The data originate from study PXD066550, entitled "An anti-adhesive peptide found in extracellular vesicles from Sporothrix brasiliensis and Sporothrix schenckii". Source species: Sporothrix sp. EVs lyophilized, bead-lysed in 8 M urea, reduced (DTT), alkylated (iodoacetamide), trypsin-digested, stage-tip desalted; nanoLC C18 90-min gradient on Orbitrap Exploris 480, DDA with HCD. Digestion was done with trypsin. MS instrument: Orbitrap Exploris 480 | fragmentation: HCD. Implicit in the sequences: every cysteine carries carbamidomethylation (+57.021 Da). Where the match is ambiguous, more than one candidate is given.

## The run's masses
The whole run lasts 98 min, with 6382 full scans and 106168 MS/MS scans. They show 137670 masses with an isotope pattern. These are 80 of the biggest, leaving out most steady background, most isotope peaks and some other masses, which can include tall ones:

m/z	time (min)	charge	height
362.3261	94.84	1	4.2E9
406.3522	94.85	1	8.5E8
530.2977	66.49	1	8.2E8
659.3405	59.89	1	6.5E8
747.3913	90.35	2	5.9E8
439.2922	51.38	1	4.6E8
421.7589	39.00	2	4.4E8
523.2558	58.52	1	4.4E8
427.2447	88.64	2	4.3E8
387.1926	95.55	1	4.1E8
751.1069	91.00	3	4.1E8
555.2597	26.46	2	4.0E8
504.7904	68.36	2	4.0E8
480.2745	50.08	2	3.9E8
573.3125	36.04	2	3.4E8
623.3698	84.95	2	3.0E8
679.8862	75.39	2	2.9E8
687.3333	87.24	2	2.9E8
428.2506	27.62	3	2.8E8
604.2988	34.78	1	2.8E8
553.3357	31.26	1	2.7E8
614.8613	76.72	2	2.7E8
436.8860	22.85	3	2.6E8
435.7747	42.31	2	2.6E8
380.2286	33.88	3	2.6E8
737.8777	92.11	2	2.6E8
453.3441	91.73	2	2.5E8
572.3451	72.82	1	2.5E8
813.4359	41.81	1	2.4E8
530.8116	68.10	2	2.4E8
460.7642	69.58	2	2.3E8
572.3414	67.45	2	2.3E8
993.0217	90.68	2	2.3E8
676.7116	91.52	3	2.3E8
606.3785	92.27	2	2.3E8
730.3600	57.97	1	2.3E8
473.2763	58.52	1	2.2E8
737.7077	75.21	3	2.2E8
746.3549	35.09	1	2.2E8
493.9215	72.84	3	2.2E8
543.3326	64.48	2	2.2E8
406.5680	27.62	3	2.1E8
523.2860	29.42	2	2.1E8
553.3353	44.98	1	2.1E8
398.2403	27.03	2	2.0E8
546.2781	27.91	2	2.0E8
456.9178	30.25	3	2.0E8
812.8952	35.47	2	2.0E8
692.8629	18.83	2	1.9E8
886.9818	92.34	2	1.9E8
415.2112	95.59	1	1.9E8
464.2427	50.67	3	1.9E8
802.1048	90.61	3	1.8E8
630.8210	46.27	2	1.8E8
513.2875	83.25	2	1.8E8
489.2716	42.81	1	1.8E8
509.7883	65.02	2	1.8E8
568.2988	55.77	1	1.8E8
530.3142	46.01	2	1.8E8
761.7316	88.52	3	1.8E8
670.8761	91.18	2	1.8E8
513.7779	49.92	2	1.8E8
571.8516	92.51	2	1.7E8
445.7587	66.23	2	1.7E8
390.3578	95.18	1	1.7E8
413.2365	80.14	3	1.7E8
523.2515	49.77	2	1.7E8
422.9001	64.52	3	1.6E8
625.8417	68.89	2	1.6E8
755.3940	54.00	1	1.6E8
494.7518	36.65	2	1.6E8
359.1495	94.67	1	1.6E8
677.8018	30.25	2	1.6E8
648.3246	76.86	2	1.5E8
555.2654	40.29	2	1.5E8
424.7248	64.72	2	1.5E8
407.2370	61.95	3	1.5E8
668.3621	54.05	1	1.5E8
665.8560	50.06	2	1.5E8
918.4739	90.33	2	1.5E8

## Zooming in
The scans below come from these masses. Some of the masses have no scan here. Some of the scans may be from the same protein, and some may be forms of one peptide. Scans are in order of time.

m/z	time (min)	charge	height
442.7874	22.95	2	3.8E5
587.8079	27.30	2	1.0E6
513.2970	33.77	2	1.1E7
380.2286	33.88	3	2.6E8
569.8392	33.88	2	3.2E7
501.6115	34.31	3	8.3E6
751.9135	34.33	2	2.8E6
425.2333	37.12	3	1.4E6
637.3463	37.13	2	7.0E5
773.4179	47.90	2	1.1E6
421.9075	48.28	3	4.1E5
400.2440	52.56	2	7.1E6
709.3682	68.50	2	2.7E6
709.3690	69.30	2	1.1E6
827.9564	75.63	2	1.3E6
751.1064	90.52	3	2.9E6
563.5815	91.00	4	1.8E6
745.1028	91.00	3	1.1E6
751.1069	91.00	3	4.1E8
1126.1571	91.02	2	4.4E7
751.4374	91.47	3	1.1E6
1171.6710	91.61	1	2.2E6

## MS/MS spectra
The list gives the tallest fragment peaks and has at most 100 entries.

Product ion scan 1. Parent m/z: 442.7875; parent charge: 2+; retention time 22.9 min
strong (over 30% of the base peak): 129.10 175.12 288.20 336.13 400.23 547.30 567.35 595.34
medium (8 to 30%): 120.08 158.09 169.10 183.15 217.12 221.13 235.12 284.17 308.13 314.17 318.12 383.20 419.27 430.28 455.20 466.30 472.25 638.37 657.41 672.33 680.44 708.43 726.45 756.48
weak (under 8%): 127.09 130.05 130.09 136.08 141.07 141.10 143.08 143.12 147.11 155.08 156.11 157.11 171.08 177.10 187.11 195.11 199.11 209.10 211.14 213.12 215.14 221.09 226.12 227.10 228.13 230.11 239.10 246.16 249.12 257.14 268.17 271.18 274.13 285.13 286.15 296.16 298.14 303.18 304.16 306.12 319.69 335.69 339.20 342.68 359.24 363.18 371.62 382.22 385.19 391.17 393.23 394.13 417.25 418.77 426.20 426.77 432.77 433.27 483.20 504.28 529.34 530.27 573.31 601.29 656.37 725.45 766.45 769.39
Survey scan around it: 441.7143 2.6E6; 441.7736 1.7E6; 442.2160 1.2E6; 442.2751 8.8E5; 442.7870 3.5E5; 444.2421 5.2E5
Putative IDs:
#1 KVQVAALR (near certain)
From: Large ribosomal subunit protein uL15/eL18 domain-containing protein (SEUCBS140593_000317, A0ABP0ANU4, Sporothrix eucalyptigena)
Fragment matches:
175.12  y1
288.20  y2
359.24  y3
430.28  y4
529.34  y5
657.41  y6
756.48  y7
157.11  y1-H2O
158.09  y1-NH3
271.18  y2-NH3
211.14  b2-NH3
339.20  b3-NH3

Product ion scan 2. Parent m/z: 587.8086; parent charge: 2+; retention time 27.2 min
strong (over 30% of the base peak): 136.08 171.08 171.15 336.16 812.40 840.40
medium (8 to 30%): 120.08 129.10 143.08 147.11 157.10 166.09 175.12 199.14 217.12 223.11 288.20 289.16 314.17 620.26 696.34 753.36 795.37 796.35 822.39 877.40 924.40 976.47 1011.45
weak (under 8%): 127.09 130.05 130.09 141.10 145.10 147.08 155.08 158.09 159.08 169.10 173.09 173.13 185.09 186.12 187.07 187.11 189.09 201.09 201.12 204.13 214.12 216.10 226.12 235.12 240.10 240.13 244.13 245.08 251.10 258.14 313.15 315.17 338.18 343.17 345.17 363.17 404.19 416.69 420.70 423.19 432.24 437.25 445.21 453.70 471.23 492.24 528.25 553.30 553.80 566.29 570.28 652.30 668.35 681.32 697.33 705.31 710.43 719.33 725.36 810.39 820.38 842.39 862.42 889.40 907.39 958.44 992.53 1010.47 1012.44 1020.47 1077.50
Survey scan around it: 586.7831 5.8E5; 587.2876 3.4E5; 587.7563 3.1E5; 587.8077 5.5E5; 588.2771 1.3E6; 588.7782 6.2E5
Putative IDs:
#1 VVVGTVTDDNR (near certain)
From: Large ribosomal subunit protein uL15/eL18 domain-containing protein (SEUCBS140593_000317, A0ABP0ANU4, Sporothrix eucalyptigena)
Fragment matches:
175.12  y1
289.16  y2
404.19  y3
620.26  y5
719.33  y6
820.38  y7
877.40  y8
976.47  y9
199.14  b2
158.09  y1-NH3
171.15  a2

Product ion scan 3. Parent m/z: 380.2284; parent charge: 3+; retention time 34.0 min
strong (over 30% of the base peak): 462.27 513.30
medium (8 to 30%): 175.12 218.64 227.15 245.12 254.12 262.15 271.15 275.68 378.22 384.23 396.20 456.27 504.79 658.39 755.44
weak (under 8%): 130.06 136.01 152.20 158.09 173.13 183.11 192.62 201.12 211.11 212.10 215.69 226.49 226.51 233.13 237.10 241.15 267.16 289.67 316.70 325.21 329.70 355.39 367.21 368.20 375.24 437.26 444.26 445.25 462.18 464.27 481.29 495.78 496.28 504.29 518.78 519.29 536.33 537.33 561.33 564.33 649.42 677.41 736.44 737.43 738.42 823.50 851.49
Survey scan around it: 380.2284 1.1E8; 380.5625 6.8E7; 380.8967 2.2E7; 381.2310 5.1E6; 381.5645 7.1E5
Putative IDs:
#1 INRPPVSLSR (near certain)
From: Large ribosomal subunit protein uL15/eL18 domain-containing protein (SEUCBS140593_000317, A0ABP0ANU4, Sporothrix eucalyptigena)
Fragment matches:
175.12  y1
262.15  y2
375.24  y3
462.27  y4
561.33  y5
658.39  y6
329.70  y6^2
755.44  y7
378.22  y7^2
456.27  y8^2
513.30  y9^2
384.23  b3
192.62  b3^2
481.29  b4
241.15  b4^2
289.67  b5^2
677.41  b6
158.09  y1-NH3
245.12  y2-NH3
444.26  y4-H2O
737.43  y7-H2O
738.42  y7-NH3
504.29  y9-H2O^2
504.79  y9-NH3^2
211.11  b2-NH3
649.42  a6
173.13  internal SL-CO
183.11  internal SL-H2O
201.12  internal SL
271.15  internal NR
368.20  internal NRP

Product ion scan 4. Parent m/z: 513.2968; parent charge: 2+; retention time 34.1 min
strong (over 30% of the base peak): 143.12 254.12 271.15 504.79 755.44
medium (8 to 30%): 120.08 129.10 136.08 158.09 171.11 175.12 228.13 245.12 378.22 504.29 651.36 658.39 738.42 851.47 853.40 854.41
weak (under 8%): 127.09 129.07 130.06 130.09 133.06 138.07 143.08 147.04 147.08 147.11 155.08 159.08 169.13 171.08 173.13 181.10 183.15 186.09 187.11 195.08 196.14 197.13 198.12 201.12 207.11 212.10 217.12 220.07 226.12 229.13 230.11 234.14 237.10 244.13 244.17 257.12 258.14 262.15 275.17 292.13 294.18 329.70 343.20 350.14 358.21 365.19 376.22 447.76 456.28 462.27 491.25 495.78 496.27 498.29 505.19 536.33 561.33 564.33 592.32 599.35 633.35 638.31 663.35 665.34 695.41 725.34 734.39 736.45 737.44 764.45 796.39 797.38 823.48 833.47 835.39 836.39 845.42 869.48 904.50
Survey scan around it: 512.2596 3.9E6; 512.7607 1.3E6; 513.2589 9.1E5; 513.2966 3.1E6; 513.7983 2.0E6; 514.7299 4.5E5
Against scan 3, this peptide measures about 113.08 Da lighter. The peaks in common include scan 3's y2, y4, y5, y6, y6^2, y7, y7^2 and y8^2. Moved by the same mass: that scan's b3 to 271.15 (b2 here), b6 to 564.33 (b5 here).
Putative IDs:
#1 NRPPVSLSR (near certain)
From: Large ribosomal subunit protein uL15/eL18 domain-containing protein (SEUCBS140593_000317, A0ABP0ANU4, Sporothrix eucalyptigena)
Fragment matches:
175.12  y1
262.15  y2
462.27  y4
561.33  y5
658.39  y6
329.70  y6^2
755.44  y7
378.22  y7^2
456.28  y8^2
271.15  b2
564.33  b5
651.36  b6
764.45  b7
851.47  b8
158.09  y1-NH3
245.12  y2-NH3
358.21  y3-NH3
737.44  y7-H2O
738.42  y7-NH3
447.76  y8-NH3^2
254.12  b2-NH3
633.35  b6-H2O
536.33  a5
736.45  a7
823.48  a8
504.29  p-H2O^2
504.79  p-NH3^2
169.13  internal PV-CO
173.13  internal SL-CO
187.11  internal VS
197.13  internal PV
201.12  internal SL
294.18  internal PPV

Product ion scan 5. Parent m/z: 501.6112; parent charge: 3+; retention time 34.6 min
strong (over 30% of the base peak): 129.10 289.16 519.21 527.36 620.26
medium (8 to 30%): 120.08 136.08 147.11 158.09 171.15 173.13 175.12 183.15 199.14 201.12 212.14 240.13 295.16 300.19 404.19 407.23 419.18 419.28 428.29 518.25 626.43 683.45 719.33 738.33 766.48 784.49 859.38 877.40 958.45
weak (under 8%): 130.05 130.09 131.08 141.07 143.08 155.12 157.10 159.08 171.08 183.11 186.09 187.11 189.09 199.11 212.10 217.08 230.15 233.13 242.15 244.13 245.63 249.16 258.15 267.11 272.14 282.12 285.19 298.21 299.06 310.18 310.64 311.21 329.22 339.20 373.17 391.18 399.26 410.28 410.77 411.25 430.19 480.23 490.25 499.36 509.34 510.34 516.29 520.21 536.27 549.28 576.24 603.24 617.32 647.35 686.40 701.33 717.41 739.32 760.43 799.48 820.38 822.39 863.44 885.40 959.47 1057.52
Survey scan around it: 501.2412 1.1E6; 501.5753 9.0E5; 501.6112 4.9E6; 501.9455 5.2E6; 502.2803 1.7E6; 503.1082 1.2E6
Relative to scan 2, the neutral mass is about 328.21 Da heavier. Shared peaks include scan 2's y1, y2, y3, y5, y6, y7 and y8. Shifted by that mass: scan 2's b2 to 527.36 (b5 here).
Putative IDs:
#1 KTVVVVGTVTDDNR (near certain)
From: Large ribosomal subunit protein uL15/eL18 domain-containing protein (SEUCBS140593_000317, A0ABP0ANU4, Sporothrix eucalyptigena)
Fragment matches:
175.12  y1
289.16  y2
404.19  y3
519.21  y4
620.26  y5
310.64  y5^2
719.33  y6
820.38  y7
877.40  y8
230.15  b2
329.22  b3
428.29  b4
527.36  b5
626.43  b6
683.45  b7
784.49  b8
158.09  y1-NH3
272.14  y2-NH3
603.24  y5-NH3
701.33  y6-H2O
859.38  y8-H2O
430.19  y8-H2O^2
958.45  y9-H2O
480.23  y9-NH3^2
1057.52  y10-H2O
212.14  b2-H2O
311.21  b3-H2O
410.28  b4-H2O
411.25  b4-NH3
509.34  b5-H2O
510.34  b5-NH3
766.48  b8-H2O
499.36  a5
129.10  internal VG-CO
131.08  internal GT-CO
141.07  internal GT-H2O
157.10  internal VG
159.08  internal GT
171.15  internal VV-CO
173.13  internal TV-CO
183.11  internal TV-H2O
189.09  internal TD-CO
199.14  internal VV
201.12  internal TV
217.08  internal TD
240.13  internal VGT-H2O
258.15  internal VGT
298.21  internal VVV
300.19  internal TVV
399.26  internal TVVV

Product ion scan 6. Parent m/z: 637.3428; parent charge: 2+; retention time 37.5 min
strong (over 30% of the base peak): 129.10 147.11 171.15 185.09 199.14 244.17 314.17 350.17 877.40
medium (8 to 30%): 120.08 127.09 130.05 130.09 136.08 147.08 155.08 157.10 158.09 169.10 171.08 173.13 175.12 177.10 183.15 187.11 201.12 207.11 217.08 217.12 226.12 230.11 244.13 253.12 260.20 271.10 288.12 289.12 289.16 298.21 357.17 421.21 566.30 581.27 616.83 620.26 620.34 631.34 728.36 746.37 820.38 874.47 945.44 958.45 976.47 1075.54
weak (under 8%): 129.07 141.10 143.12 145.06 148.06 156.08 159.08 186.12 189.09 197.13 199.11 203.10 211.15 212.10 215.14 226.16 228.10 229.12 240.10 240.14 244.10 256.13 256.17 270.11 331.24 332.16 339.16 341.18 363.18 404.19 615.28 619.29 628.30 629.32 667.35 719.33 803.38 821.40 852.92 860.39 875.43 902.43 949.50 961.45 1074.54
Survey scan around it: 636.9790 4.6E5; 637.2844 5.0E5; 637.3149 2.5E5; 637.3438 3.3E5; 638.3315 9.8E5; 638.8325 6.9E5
Against scan 2, the neutral mass is about 99.07 Da heavier. Shared peaks include scan 2's y1, y2, y3, y5, y6, y7, y8 and y9.
Putative IDs:
#1 VVVVGTVTDDNR (near certain)
From: Large ribosomal subunit protein uL15/eL18 domain-containing protein (SEUCBS140593_000317, A0ABP0ANU4, Sporothrix eucalyptigena)
Fragment matches:
175.12  y1
289.16  y2
404.19  y3
620.26  y5
719.33  y6
820.38  y7
877.40  y8
976.47  y9
1075.54  y10
199.14  b2
298.21  b3
158.09  y1-NH3
958.45  y9-H2O
171.15  a2
256.17  internal VVG

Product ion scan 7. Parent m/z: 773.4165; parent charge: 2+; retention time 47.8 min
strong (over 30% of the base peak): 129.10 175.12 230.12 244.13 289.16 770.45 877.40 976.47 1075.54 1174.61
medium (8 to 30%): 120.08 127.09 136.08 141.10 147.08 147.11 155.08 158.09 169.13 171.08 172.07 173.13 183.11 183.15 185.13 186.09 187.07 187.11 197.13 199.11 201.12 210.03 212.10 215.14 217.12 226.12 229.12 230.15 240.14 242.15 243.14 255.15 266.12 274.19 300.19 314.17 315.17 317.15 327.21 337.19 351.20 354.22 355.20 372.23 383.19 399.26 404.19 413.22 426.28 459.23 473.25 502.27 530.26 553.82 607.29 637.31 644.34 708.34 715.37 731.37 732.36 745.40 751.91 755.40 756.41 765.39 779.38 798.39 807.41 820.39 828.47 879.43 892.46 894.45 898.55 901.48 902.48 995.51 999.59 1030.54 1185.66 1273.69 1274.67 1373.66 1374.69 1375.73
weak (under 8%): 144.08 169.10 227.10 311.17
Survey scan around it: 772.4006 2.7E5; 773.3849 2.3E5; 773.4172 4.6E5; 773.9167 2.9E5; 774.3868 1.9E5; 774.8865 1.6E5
Putative IDs:
#1 (carb)-KTVVVVGTVTDDNR (long shot)
#2 K(carb)TVVVVGTVTDDNR (long shot)
The site of the modification is ambiguous.
From: Large ribosomal subunit protein uL15/eL18 domain-containing protein (SEUCBS140593_000317, A0ABP0ANU4, Sporothrix eucalyptigena), if the peptide is right
Fragment matches (best match):
175.12  y1
289.16  y2
404.19  y3
820.39  y7
877.40  y8
976.47  y9
1075.54  y10
1174.61  y11
1273.69  y12
372.23  b3
158.09  y1-NH3
255.15  b2-H2O
354.22  b3-H2O
355.20  b3-NH3
300.19  internal TVV
399.26  internal TVVV

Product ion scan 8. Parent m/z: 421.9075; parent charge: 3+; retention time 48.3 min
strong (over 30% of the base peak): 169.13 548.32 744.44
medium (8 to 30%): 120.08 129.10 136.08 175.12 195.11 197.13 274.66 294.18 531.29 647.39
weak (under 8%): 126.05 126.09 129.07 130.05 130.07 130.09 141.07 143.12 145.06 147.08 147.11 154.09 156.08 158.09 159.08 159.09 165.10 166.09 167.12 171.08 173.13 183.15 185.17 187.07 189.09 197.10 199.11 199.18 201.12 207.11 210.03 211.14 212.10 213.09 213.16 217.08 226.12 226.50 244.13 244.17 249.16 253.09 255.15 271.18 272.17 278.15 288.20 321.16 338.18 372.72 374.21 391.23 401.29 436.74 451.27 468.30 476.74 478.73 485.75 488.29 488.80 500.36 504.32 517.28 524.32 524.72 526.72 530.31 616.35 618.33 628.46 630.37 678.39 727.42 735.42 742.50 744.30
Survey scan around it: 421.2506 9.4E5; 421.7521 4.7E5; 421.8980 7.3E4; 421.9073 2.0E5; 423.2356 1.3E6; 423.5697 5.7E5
Putative IDs:
#1 TDASFNKVILR (very likely)
From: Large ribosomal subunit protein uL15/eL18 domain-containing protein (SEUCBS140593_000317, A0ABP0ANU4, Sporothrix eucalyptigena)
Fragment matches:
175.12  y1
288.20  y2
401.29  y3
500.36  y4
628.46  y5
742.50  y6
488.80  y8^2
524.32  y9^2
217.08  b2
158.09  y1-NH3
271.18  y2-NH3
189.09  a2
120.08  imm. F

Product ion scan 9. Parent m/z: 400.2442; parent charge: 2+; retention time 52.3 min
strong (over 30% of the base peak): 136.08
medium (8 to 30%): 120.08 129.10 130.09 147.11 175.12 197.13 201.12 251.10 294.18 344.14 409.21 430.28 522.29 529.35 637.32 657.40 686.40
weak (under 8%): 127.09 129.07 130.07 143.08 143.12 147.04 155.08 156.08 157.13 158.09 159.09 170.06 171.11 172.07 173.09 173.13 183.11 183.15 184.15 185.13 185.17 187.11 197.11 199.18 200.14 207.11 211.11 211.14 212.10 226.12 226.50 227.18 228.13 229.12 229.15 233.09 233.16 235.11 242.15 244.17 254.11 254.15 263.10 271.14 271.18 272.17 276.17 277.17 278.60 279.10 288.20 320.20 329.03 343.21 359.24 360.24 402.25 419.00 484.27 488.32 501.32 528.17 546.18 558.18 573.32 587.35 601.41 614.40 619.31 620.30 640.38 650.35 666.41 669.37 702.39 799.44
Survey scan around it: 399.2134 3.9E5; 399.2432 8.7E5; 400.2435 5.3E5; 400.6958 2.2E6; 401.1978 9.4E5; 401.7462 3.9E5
Putative IDs:
#1 (carb)-VQVAALR (toss-up)
From: Large ribosomal subunit protein uL15/eL18 domain-containing protein (SEUCBS140593_000317, A0ABP0ANU4, Sporothrix eucalyptigena), if the peptide is right
Fragment matches:
175.12  y1
288.20  y2
359.24  y3
430.28  y4
529.35  y5
657.40  y6
143.08  b1
271.14  b2
158.09  y1-NH3
271.18  y2-NH3
640.38  y6-NH3
254.11  b2-NH3

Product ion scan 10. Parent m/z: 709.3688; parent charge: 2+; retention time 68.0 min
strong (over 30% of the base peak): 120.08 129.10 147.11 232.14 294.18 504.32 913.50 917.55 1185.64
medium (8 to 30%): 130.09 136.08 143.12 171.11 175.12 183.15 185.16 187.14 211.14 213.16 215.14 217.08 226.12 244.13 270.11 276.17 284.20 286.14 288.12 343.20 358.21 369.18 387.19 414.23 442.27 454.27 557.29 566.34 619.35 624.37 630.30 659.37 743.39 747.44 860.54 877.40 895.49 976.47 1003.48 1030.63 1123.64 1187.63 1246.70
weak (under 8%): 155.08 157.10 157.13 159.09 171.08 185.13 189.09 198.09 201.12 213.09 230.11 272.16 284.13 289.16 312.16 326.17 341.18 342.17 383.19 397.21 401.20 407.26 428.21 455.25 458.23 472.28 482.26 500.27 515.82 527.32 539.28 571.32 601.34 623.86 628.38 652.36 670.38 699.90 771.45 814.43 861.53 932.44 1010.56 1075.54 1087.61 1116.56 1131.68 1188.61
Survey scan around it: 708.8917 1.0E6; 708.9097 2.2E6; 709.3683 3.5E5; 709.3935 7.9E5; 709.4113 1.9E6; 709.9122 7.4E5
Putative IDs:
#1 (carb)-TVVVVGTVTDDNR (long shot)
From: Large ribosomal subunit protein uL15/eL18 domain-containing protein (SEUCBS140593_000317, A0ABP0ANU4, Sporothrix eucalyptigena), if the peptide is right
Fragment matches:
175.12  y1
289.16  y2
877.40  y8
976.47  y9
1075.54  y10
244.13  b2
343.20  b3
442.27  b4
226.12  b2-H2O

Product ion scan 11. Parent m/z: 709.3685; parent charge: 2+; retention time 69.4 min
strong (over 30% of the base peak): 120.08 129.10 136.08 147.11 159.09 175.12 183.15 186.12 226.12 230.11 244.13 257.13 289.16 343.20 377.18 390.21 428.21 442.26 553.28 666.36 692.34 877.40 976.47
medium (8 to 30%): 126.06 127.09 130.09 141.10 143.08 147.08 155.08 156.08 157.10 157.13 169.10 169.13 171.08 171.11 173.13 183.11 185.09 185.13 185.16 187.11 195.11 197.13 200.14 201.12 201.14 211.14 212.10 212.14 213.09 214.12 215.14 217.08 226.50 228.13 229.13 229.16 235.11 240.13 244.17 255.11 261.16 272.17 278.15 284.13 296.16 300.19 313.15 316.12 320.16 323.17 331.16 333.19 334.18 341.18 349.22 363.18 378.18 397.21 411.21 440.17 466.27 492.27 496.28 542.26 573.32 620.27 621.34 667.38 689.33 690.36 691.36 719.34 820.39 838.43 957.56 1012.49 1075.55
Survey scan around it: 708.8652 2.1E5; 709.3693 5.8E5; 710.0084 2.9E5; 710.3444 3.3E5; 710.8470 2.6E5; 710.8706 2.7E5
Compared with scan 5, this peptide measures about 85.09 Da lighter. The peaks in common include scan 5's y1, y2, y5, y6, y7 and y8. Shifted by that mass: scan 5's b3 to 244.13 (b2 here), b4 to 343.20 (b3 here), b5 to 442.26 (b4 here).
Putative IDs:
#1 (carb)-TVVVVGTVTDDNR (very likely)
From: Large ribosomal subunit protein uL15/eL18 domain-containing protein (SEUCBS140593_000317, A0ABP0ANU4, Sporothrix eucalyptigena)
Fragment matches:
175.12  y1
289.16  y2
620.27  y5
719.34  y6
820.39  y7
877.40  y8
976.47  y9
1075.55  y10
244.13  b2
343.20  b3
442.26  b4
226.12  b2-H2O

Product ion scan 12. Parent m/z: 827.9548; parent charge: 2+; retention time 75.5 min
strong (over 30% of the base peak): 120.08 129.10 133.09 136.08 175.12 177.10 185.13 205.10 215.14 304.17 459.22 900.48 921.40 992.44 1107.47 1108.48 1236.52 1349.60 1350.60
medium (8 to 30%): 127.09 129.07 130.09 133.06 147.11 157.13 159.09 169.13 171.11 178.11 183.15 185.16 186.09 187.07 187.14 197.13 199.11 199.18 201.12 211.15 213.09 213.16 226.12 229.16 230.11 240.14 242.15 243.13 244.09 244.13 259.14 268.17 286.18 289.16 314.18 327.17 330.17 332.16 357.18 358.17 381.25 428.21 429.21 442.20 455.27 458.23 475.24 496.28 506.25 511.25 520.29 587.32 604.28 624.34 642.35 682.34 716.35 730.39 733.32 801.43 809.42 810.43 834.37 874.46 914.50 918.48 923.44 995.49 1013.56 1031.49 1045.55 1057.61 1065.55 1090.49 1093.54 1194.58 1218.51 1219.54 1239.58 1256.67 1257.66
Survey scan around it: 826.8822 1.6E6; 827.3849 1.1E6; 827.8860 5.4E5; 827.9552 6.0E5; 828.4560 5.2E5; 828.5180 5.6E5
Putative IDs:
#1 ALTLDQLALEKPTGAN (near certain)
From: Large ribosomal subunit protein uL15/eL18 domain-containing protein (SEUCBS140593_000317, A0ABP0ANU4, Sporothrix eucalyptigena)
Fragment matches:
133.06  y1
459.22  y5
587.32  y6
716.35  y7
900.48  y9
1013.56  y10
1256.67  y12
185.13  b2
286.18  b3
642.35  b6
186.09  y2-H2O
187.07  y2-NH3
244.09  y3-NH3
442.20  y5-NH3
268.17  b3-H2O
381.25  b4-H2O
496.28  b5-H2O
624.34  b6-H2O
157.13  a2
1257.66  y12 isotope

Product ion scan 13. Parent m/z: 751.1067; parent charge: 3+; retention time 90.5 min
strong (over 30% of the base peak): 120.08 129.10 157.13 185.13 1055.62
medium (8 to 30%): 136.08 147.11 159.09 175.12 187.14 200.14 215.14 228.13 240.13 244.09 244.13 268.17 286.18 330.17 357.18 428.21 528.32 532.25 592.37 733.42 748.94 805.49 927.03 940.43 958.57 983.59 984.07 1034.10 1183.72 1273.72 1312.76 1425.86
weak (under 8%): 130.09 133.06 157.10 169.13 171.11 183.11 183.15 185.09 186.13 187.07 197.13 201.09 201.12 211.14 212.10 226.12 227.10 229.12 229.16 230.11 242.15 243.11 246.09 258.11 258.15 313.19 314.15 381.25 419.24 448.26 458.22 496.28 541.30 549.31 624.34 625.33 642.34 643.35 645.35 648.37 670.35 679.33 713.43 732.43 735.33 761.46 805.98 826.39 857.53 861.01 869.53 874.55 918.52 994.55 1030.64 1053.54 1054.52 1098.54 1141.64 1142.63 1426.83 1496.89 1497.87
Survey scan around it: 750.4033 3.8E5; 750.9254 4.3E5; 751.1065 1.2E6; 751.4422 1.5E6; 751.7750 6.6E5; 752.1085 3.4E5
Compared with scan 12, the neutral mass is about 596.40 Da heavier. Recurring here: scan 12's b2, b3 and b6. Moved by the same mass: that scan's y5 to 1055.62 (y10 here), y6 to 1183.72 (y11 here), y7 to 1312.76 (y12 here), y9 to 1496.89 (y14 here).
Putative IDs:
#1 ALTLDQLALEKPTGANTLLLR (near certain)
From: Large ribosomal subunit protein uL15/eL18 domain-containing protein (SEUCBS140593_000317, A0ABP0ANU4, Sporothrix eucalyptigena)
Fragment matches:
175.12  y1
857.53  y8
958.57  y9
1055.62  y10
528.32  y10^2
1183.72  y11
592.37  y11^2
1312.76  y12
1425.86  y13
713.43  y13^2
1496.89  y14
748.94  y14^2
805.49  y15^2
927.03  y17^2
1034.10  y19^2
185.13  b2
286.18  b3
642.34  b6
648.37  y12-NH3^2
861.01  y16-NH3^2
918.52  y17-NH3^2
268.17  b3-H2O
381.25  b4-H2O
496.28  b5-H2O
624.34  b6-H2O
157.13  a2
187.14  internal LT-CO
197.13  internal LT-H2O
201.12  internal LD-CO
212.10  internal TGA-H2O
215.14  internal LT
229.12  internal LD
230.11  internal TGA
240.13  internal EK-H2O
242.15  internal QL
243.11  internal GAN
244.09  internal DQ
258.15  internal EK
313.19  internal QLA
330.17  internal TLD
357.18  internal LDQ
428.21  internal DQLA
458.22  internal TLDQ
Looks chimeric with: NLDQGVLLVTGPFK (2+, m/z 750.93): y1 147.11, b2 228.13, y4 448.26, y5 549.31, y7 761.46, y8 874.55, y10 1030.64, y12 1273.72

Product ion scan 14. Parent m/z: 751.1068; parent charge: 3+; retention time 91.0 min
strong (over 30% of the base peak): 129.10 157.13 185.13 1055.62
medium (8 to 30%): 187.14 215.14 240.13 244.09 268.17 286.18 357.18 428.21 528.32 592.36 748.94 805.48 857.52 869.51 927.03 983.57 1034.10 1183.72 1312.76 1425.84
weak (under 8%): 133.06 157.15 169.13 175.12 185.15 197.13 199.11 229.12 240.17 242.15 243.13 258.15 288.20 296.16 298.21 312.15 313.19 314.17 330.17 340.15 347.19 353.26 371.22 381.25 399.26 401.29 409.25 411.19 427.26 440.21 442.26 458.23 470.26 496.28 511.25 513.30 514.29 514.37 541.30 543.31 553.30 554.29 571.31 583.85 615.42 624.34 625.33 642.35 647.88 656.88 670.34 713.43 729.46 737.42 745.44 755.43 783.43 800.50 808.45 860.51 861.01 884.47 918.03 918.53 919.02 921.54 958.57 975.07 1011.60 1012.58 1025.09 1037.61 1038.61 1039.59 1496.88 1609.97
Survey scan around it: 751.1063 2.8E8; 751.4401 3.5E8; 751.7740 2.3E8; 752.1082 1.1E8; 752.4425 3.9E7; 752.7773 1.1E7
Same precursor as scan 13. Shared peaks include that scan's y12, y13, y13^2, y14, y14^2, y15^2, y17^2 and y19^2.
Putative IDs:
#1 ALTLDQLALEKPTGANTLLLR (near certain)
From: Large ribosomal subunit protein uL15/eL18 domain-containing protein (SEUCBS140593_000317, A0ABP0ANU4, Sporothrix eucalyptigena)
Fragment matches:
175.12  y1
288.20  y2
401.29  y3
514.37  y4
615.42  y5
729.46  y6
800.50  y7
857.52  y8
958.57  y9
1055.62  y10
528.32  y10^2
1183.72  y11
592.36  y11^2
1312.76  y12
656.88  y12^2
1425.84  y13
713.43  y13^2
1496.88  y14
748.94  y14^2
1609.97  y15
805.48  y15^2
869.51  y16^2
927.03  y17^2
983.57  y18^2
1034.10  y19^2
185.13  b2
286.18  b3
399.26  b4
514.29  b5
642.35  b6
755.43  b7
1037.61  y10-H2O
583.85  y11-NH3^2
647.88  y12-H2O^2
860.51  y16-H2O^2
861.01  y16-NH3^2
918.03  y17-H2O^2
1025.09  y19-H2O^2
268.17  b3-H2O
381.25  b4-H2O
496.28  b5-H2O
624.34  b6-H2O
737.42  b7-H2O
808.45  b8-H2O
921.54  b9-H2O
157.13  a2
187.14  internal LT-CO
197.13  internal LT-H2O
199.11  internal PT
215.14  internal LT
229.12  internal LD
240.13  internal EK-H2O
242.15  internal QL
243.13  internal LE
244.09  internal DQ
258.15  internal EK
298.21  internal LAL
312.15  internal TLD-H2O
313.19  internal QLA
330.17  internal TLD
357.18  internal LDQ
427.26  internal LALE
428.21  internal DQLA
442.26  internal ALEK
458.23  internal TLDQ
470.26  internal LDQL
918.53  y17-H2O^2 isotope

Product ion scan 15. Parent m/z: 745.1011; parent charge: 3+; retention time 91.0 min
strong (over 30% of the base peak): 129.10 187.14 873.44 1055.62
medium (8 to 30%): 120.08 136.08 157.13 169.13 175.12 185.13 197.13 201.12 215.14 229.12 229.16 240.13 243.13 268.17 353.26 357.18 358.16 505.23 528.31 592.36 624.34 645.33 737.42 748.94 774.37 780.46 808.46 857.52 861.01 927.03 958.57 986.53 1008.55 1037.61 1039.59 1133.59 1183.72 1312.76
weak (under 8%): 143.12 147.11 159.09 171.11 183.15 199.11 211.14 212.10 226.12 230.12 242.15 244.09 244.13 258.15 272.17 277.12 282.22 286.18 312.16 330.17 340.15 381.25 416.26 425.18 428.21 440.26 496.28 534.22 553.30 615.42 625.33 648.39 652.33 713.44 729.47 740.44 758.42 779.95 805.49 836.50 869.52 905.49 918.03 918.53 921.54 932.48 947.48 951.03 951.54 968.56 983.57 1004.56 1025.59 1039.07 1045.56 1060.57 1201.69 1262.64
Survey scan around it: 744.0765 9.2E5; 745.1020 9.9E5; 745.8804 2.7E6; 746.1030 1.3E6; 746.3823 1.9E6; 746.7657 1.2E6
Compared with scan 13, this peptide measures about 18.02 Da lighter. Shared peaks include that scan's y10, y10^2, y11, y11^2, y12, y14^2, y15^2 and y17^2. Moved by the same mass: that scan's b3 to 268.17, b6 to 624.34.
Putative IDs:
#1 ALT(-h2o)LDQLALEKPTGANTLLLR (likely)
#2 ALTLD(-h2o)QLALEKPTGANTLLLR (long shot)
The site of the modification is ambiguous.
From: Large ribosomal subunit protein uL15/eL18 domain-containing protein (SEUCBS140593_000317, A0ABP0ANU4, Sporothrix eucalyptigena)
Fragment matches (best match):
175.12  y1
615.42  y5
729.47  y6
857.52  y8
958.57  y9
1055.62  y10
528.31  y10^2
1183.72  y11
592.36  y11^2
1312.76  y12
748.94  y14^2
805.49  y15^2
869.52  y16^2
927.03  y17^2
983.57  y18^2
185.13  b2
268.17  b3
381.25  b4
496.28  b5
624.34  b6
737.42  b7
808.46  b8
921.54  b9
1037.61  y10-H2O
740.44  y14-NH3^2
861.01  y16-NH3^2
918.03  y17-H2O^2
918.53  y17-NH3^2
157.13  a2
353.26  a4
780.46  a8
212.10  internal TGA-H2O
230.12  internal TGA
312.16  internal T(-h2o)LD
357.18  internal LDQ
428.21  internal DQLA

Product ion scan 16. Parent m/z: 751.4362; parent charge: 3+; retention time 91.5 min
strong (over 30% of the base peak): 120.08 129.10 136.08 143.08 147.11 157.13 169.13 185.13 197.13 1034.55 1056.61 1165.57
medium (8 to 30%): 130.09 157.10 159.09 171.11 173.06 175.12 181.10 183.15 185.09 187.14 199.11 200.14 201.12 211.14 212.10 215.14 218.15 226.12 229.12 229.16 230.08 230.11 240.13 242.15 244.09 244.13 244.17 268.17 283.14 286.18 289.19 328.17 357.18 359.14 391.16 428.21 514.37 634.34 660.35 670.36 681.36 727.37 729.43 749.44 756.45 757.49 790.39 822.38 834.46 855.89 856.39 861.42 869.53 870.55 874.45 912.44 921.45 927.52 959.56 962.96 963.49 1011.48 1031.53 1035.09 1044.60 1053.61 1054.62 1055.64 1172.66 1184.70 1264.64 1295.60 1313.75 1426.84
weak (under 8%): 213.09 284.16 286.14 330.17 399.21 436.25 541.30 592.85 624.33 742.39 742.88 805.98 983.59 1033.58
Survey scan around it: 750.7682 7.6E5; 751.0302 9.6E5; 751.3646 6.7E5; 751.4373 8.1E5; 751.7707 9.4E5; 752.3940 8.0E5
Relative to scan 14, this peptide measures about 0.99 Da heavier. The peaks in common include scan 14's b2, b3, y1 and y4. Shifted by that mass, divided by the ion's charge: that scan's y9 to 959.56, y10 to 1056.61, y11 to 1184.70, y11^2 to 592.85, y12 to 1313.75.
Putative IDs:
#1 ALTLDQLALEKPTGAN(deam)TLLLR (very likely)
From: Large ribosomal subunit protein uL15/eL18 domain-containing protein (SEUCBS140593_000317, A0ABP0ANU4, Sporothrix eucalyptigena)
Fragment matches:
175.12  y1
514.37  y4
959.56  y9
1056.61  y10
1184.70  y11
592.85  y11^2
1313.75  y12
1426.84  y13
749.44  y14^2
805.98  y15^2
927.52  y17^2
185.13  b2
286.18  b3
268.17  b3-H2O
624.33  b6-H2O
157.13  a2

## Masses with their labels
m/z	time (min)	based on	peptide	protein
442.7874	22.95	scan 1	KVQVAALR	Large ribosomal subunit protein uL15/eL18 domain-containing protein (A0ABP0ANU4)
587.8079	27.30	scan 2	VVVGTVTDDNR	Large ribosomal subunit protein uL15/eL18 domain-containing protein (A0ABP0ANU4)
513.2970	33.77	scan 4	NRPPVSLSR	Large ribosomal subunit protein uL15/eL18 domain-containing protein (A0ABP0ANU4)
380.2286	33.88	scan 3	INRPPVSLSR	Large ribosomal subunit protein uL15/eL18 domain-containing protein (A0ABP0ANU4)
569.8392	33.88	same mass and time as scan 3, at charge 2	INRPPVSLSR	Large ribosomal subunit protein uL15/eL18 domain-containing protein (A0ABP0ANU4)
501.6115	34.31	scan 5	KTVVVVGTVTDDNR	Large ribosomal subunit protein uL15/eL18 domain-containing protein (A0ABP0ANU4)
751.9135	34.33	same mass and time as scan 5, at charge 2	KTVVVVGTVTDDNR	Large ribosomal subunit protein uL15/eL18 domain-containing protein (A0ABP0ANU4)
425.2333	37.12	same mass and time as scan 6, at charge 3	VVVVGTVTDDNR	Large ribosomal subunit protein uL15/eL18 domain-containing protein (A0ABP0ANU4)
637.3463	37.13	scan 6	VVVVGTVTDDNR	Large ribosomal subunit protein uL15/eL18 domain-containing protein (A0ABP0ANU4)
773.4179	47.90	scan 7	(carb)-KTVVVVGTVTDDNR (only a guess)	Large ribosomal subunit protein uL15/eL18 domain-containing protein (A0ABP0ANU4), if the peptide is right
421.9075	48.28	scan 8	TDASFNKVILR	Large ribosomal subunit protein uL15/eL18 domain-containing protein (A0ABP0ANU4)
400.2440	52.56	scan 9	(carb)-VQVAALR (only a guess)	Large ribosomal subunit protein uL15/eL18 domain-containing protein (A0ABP0ANU4), if the peptide is right
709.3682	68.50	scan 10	(carb)-TVVVVGTVTDDNR (only a guess)	Large ribosomal subunit protein uL15/eL18 domain-containing protein (A0ABP0ANU4), if the peptide is right
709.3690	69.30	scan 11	(carb)-TVVVVGTVTDDNR	Large ribosomal subunit protein uL15/eL18 domain-containing protein (A0ABP0ANU4)
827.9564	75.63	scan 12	ALTLDQLALEKPTGAN	Large ribosomal subunit protein uL15/eL18 domain-containing protein (A0ABP0ANU4)
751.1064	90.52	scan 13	ALTLDQLALEKPTGANTLLLR	Large ribosomal subunit protein uL15/eL18 domain-containing protein (A0ABP0ANU4)
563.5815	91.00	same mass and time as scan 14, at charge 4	ALTLDQLALEKPTGANTLLLR	Large ribosomal subunit protein uL15/eL18 domain-containing protein (A0ABP0ANU4)
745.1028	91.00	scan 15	ALT(-h2o)LDQLALEKPTGANTLLLR (site uncertain)	Large ribosomal subunit protein uL15/eL18 domain-containing protein (A0ABP0ANU4)
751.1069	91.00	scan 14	ALTLDQLALEKPTGANTLLLR	Large ribosomal subunit protein uL15/eL18 domain-containing protein (A0ABP0ANU4)
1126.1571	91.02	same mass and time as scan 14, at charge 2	ALTLDQLALEKPTGANTLLLR	Large ribosomal subunit protein uL15/eL18 domain-containing protein (A0ABP0ANU4)
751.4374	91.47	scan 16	ALTLDQLALEKPTGAN(deam)TLLLR	Large ribosomal subunit protein uL15/eL18 domain-containing protein (A0ABP0ANU4)
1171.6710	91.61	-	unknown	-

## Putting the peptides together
- Scans 1, 2, 3, 4, 5, 6, 8, 11, 12, 13, 14, 15 and 16: 10 peptides of Large ribosomal subunit protein uL15/eL18 domain-containing protein (SEUCBS140593_000317, A0ABP0ANU4, Sporothrix eucalyptigena). These scans cover residues 39-49, 56-65, 78-91, 97-104 and 120-140 of its 185 residues. Scans 7, 9 and 10 may belong here too.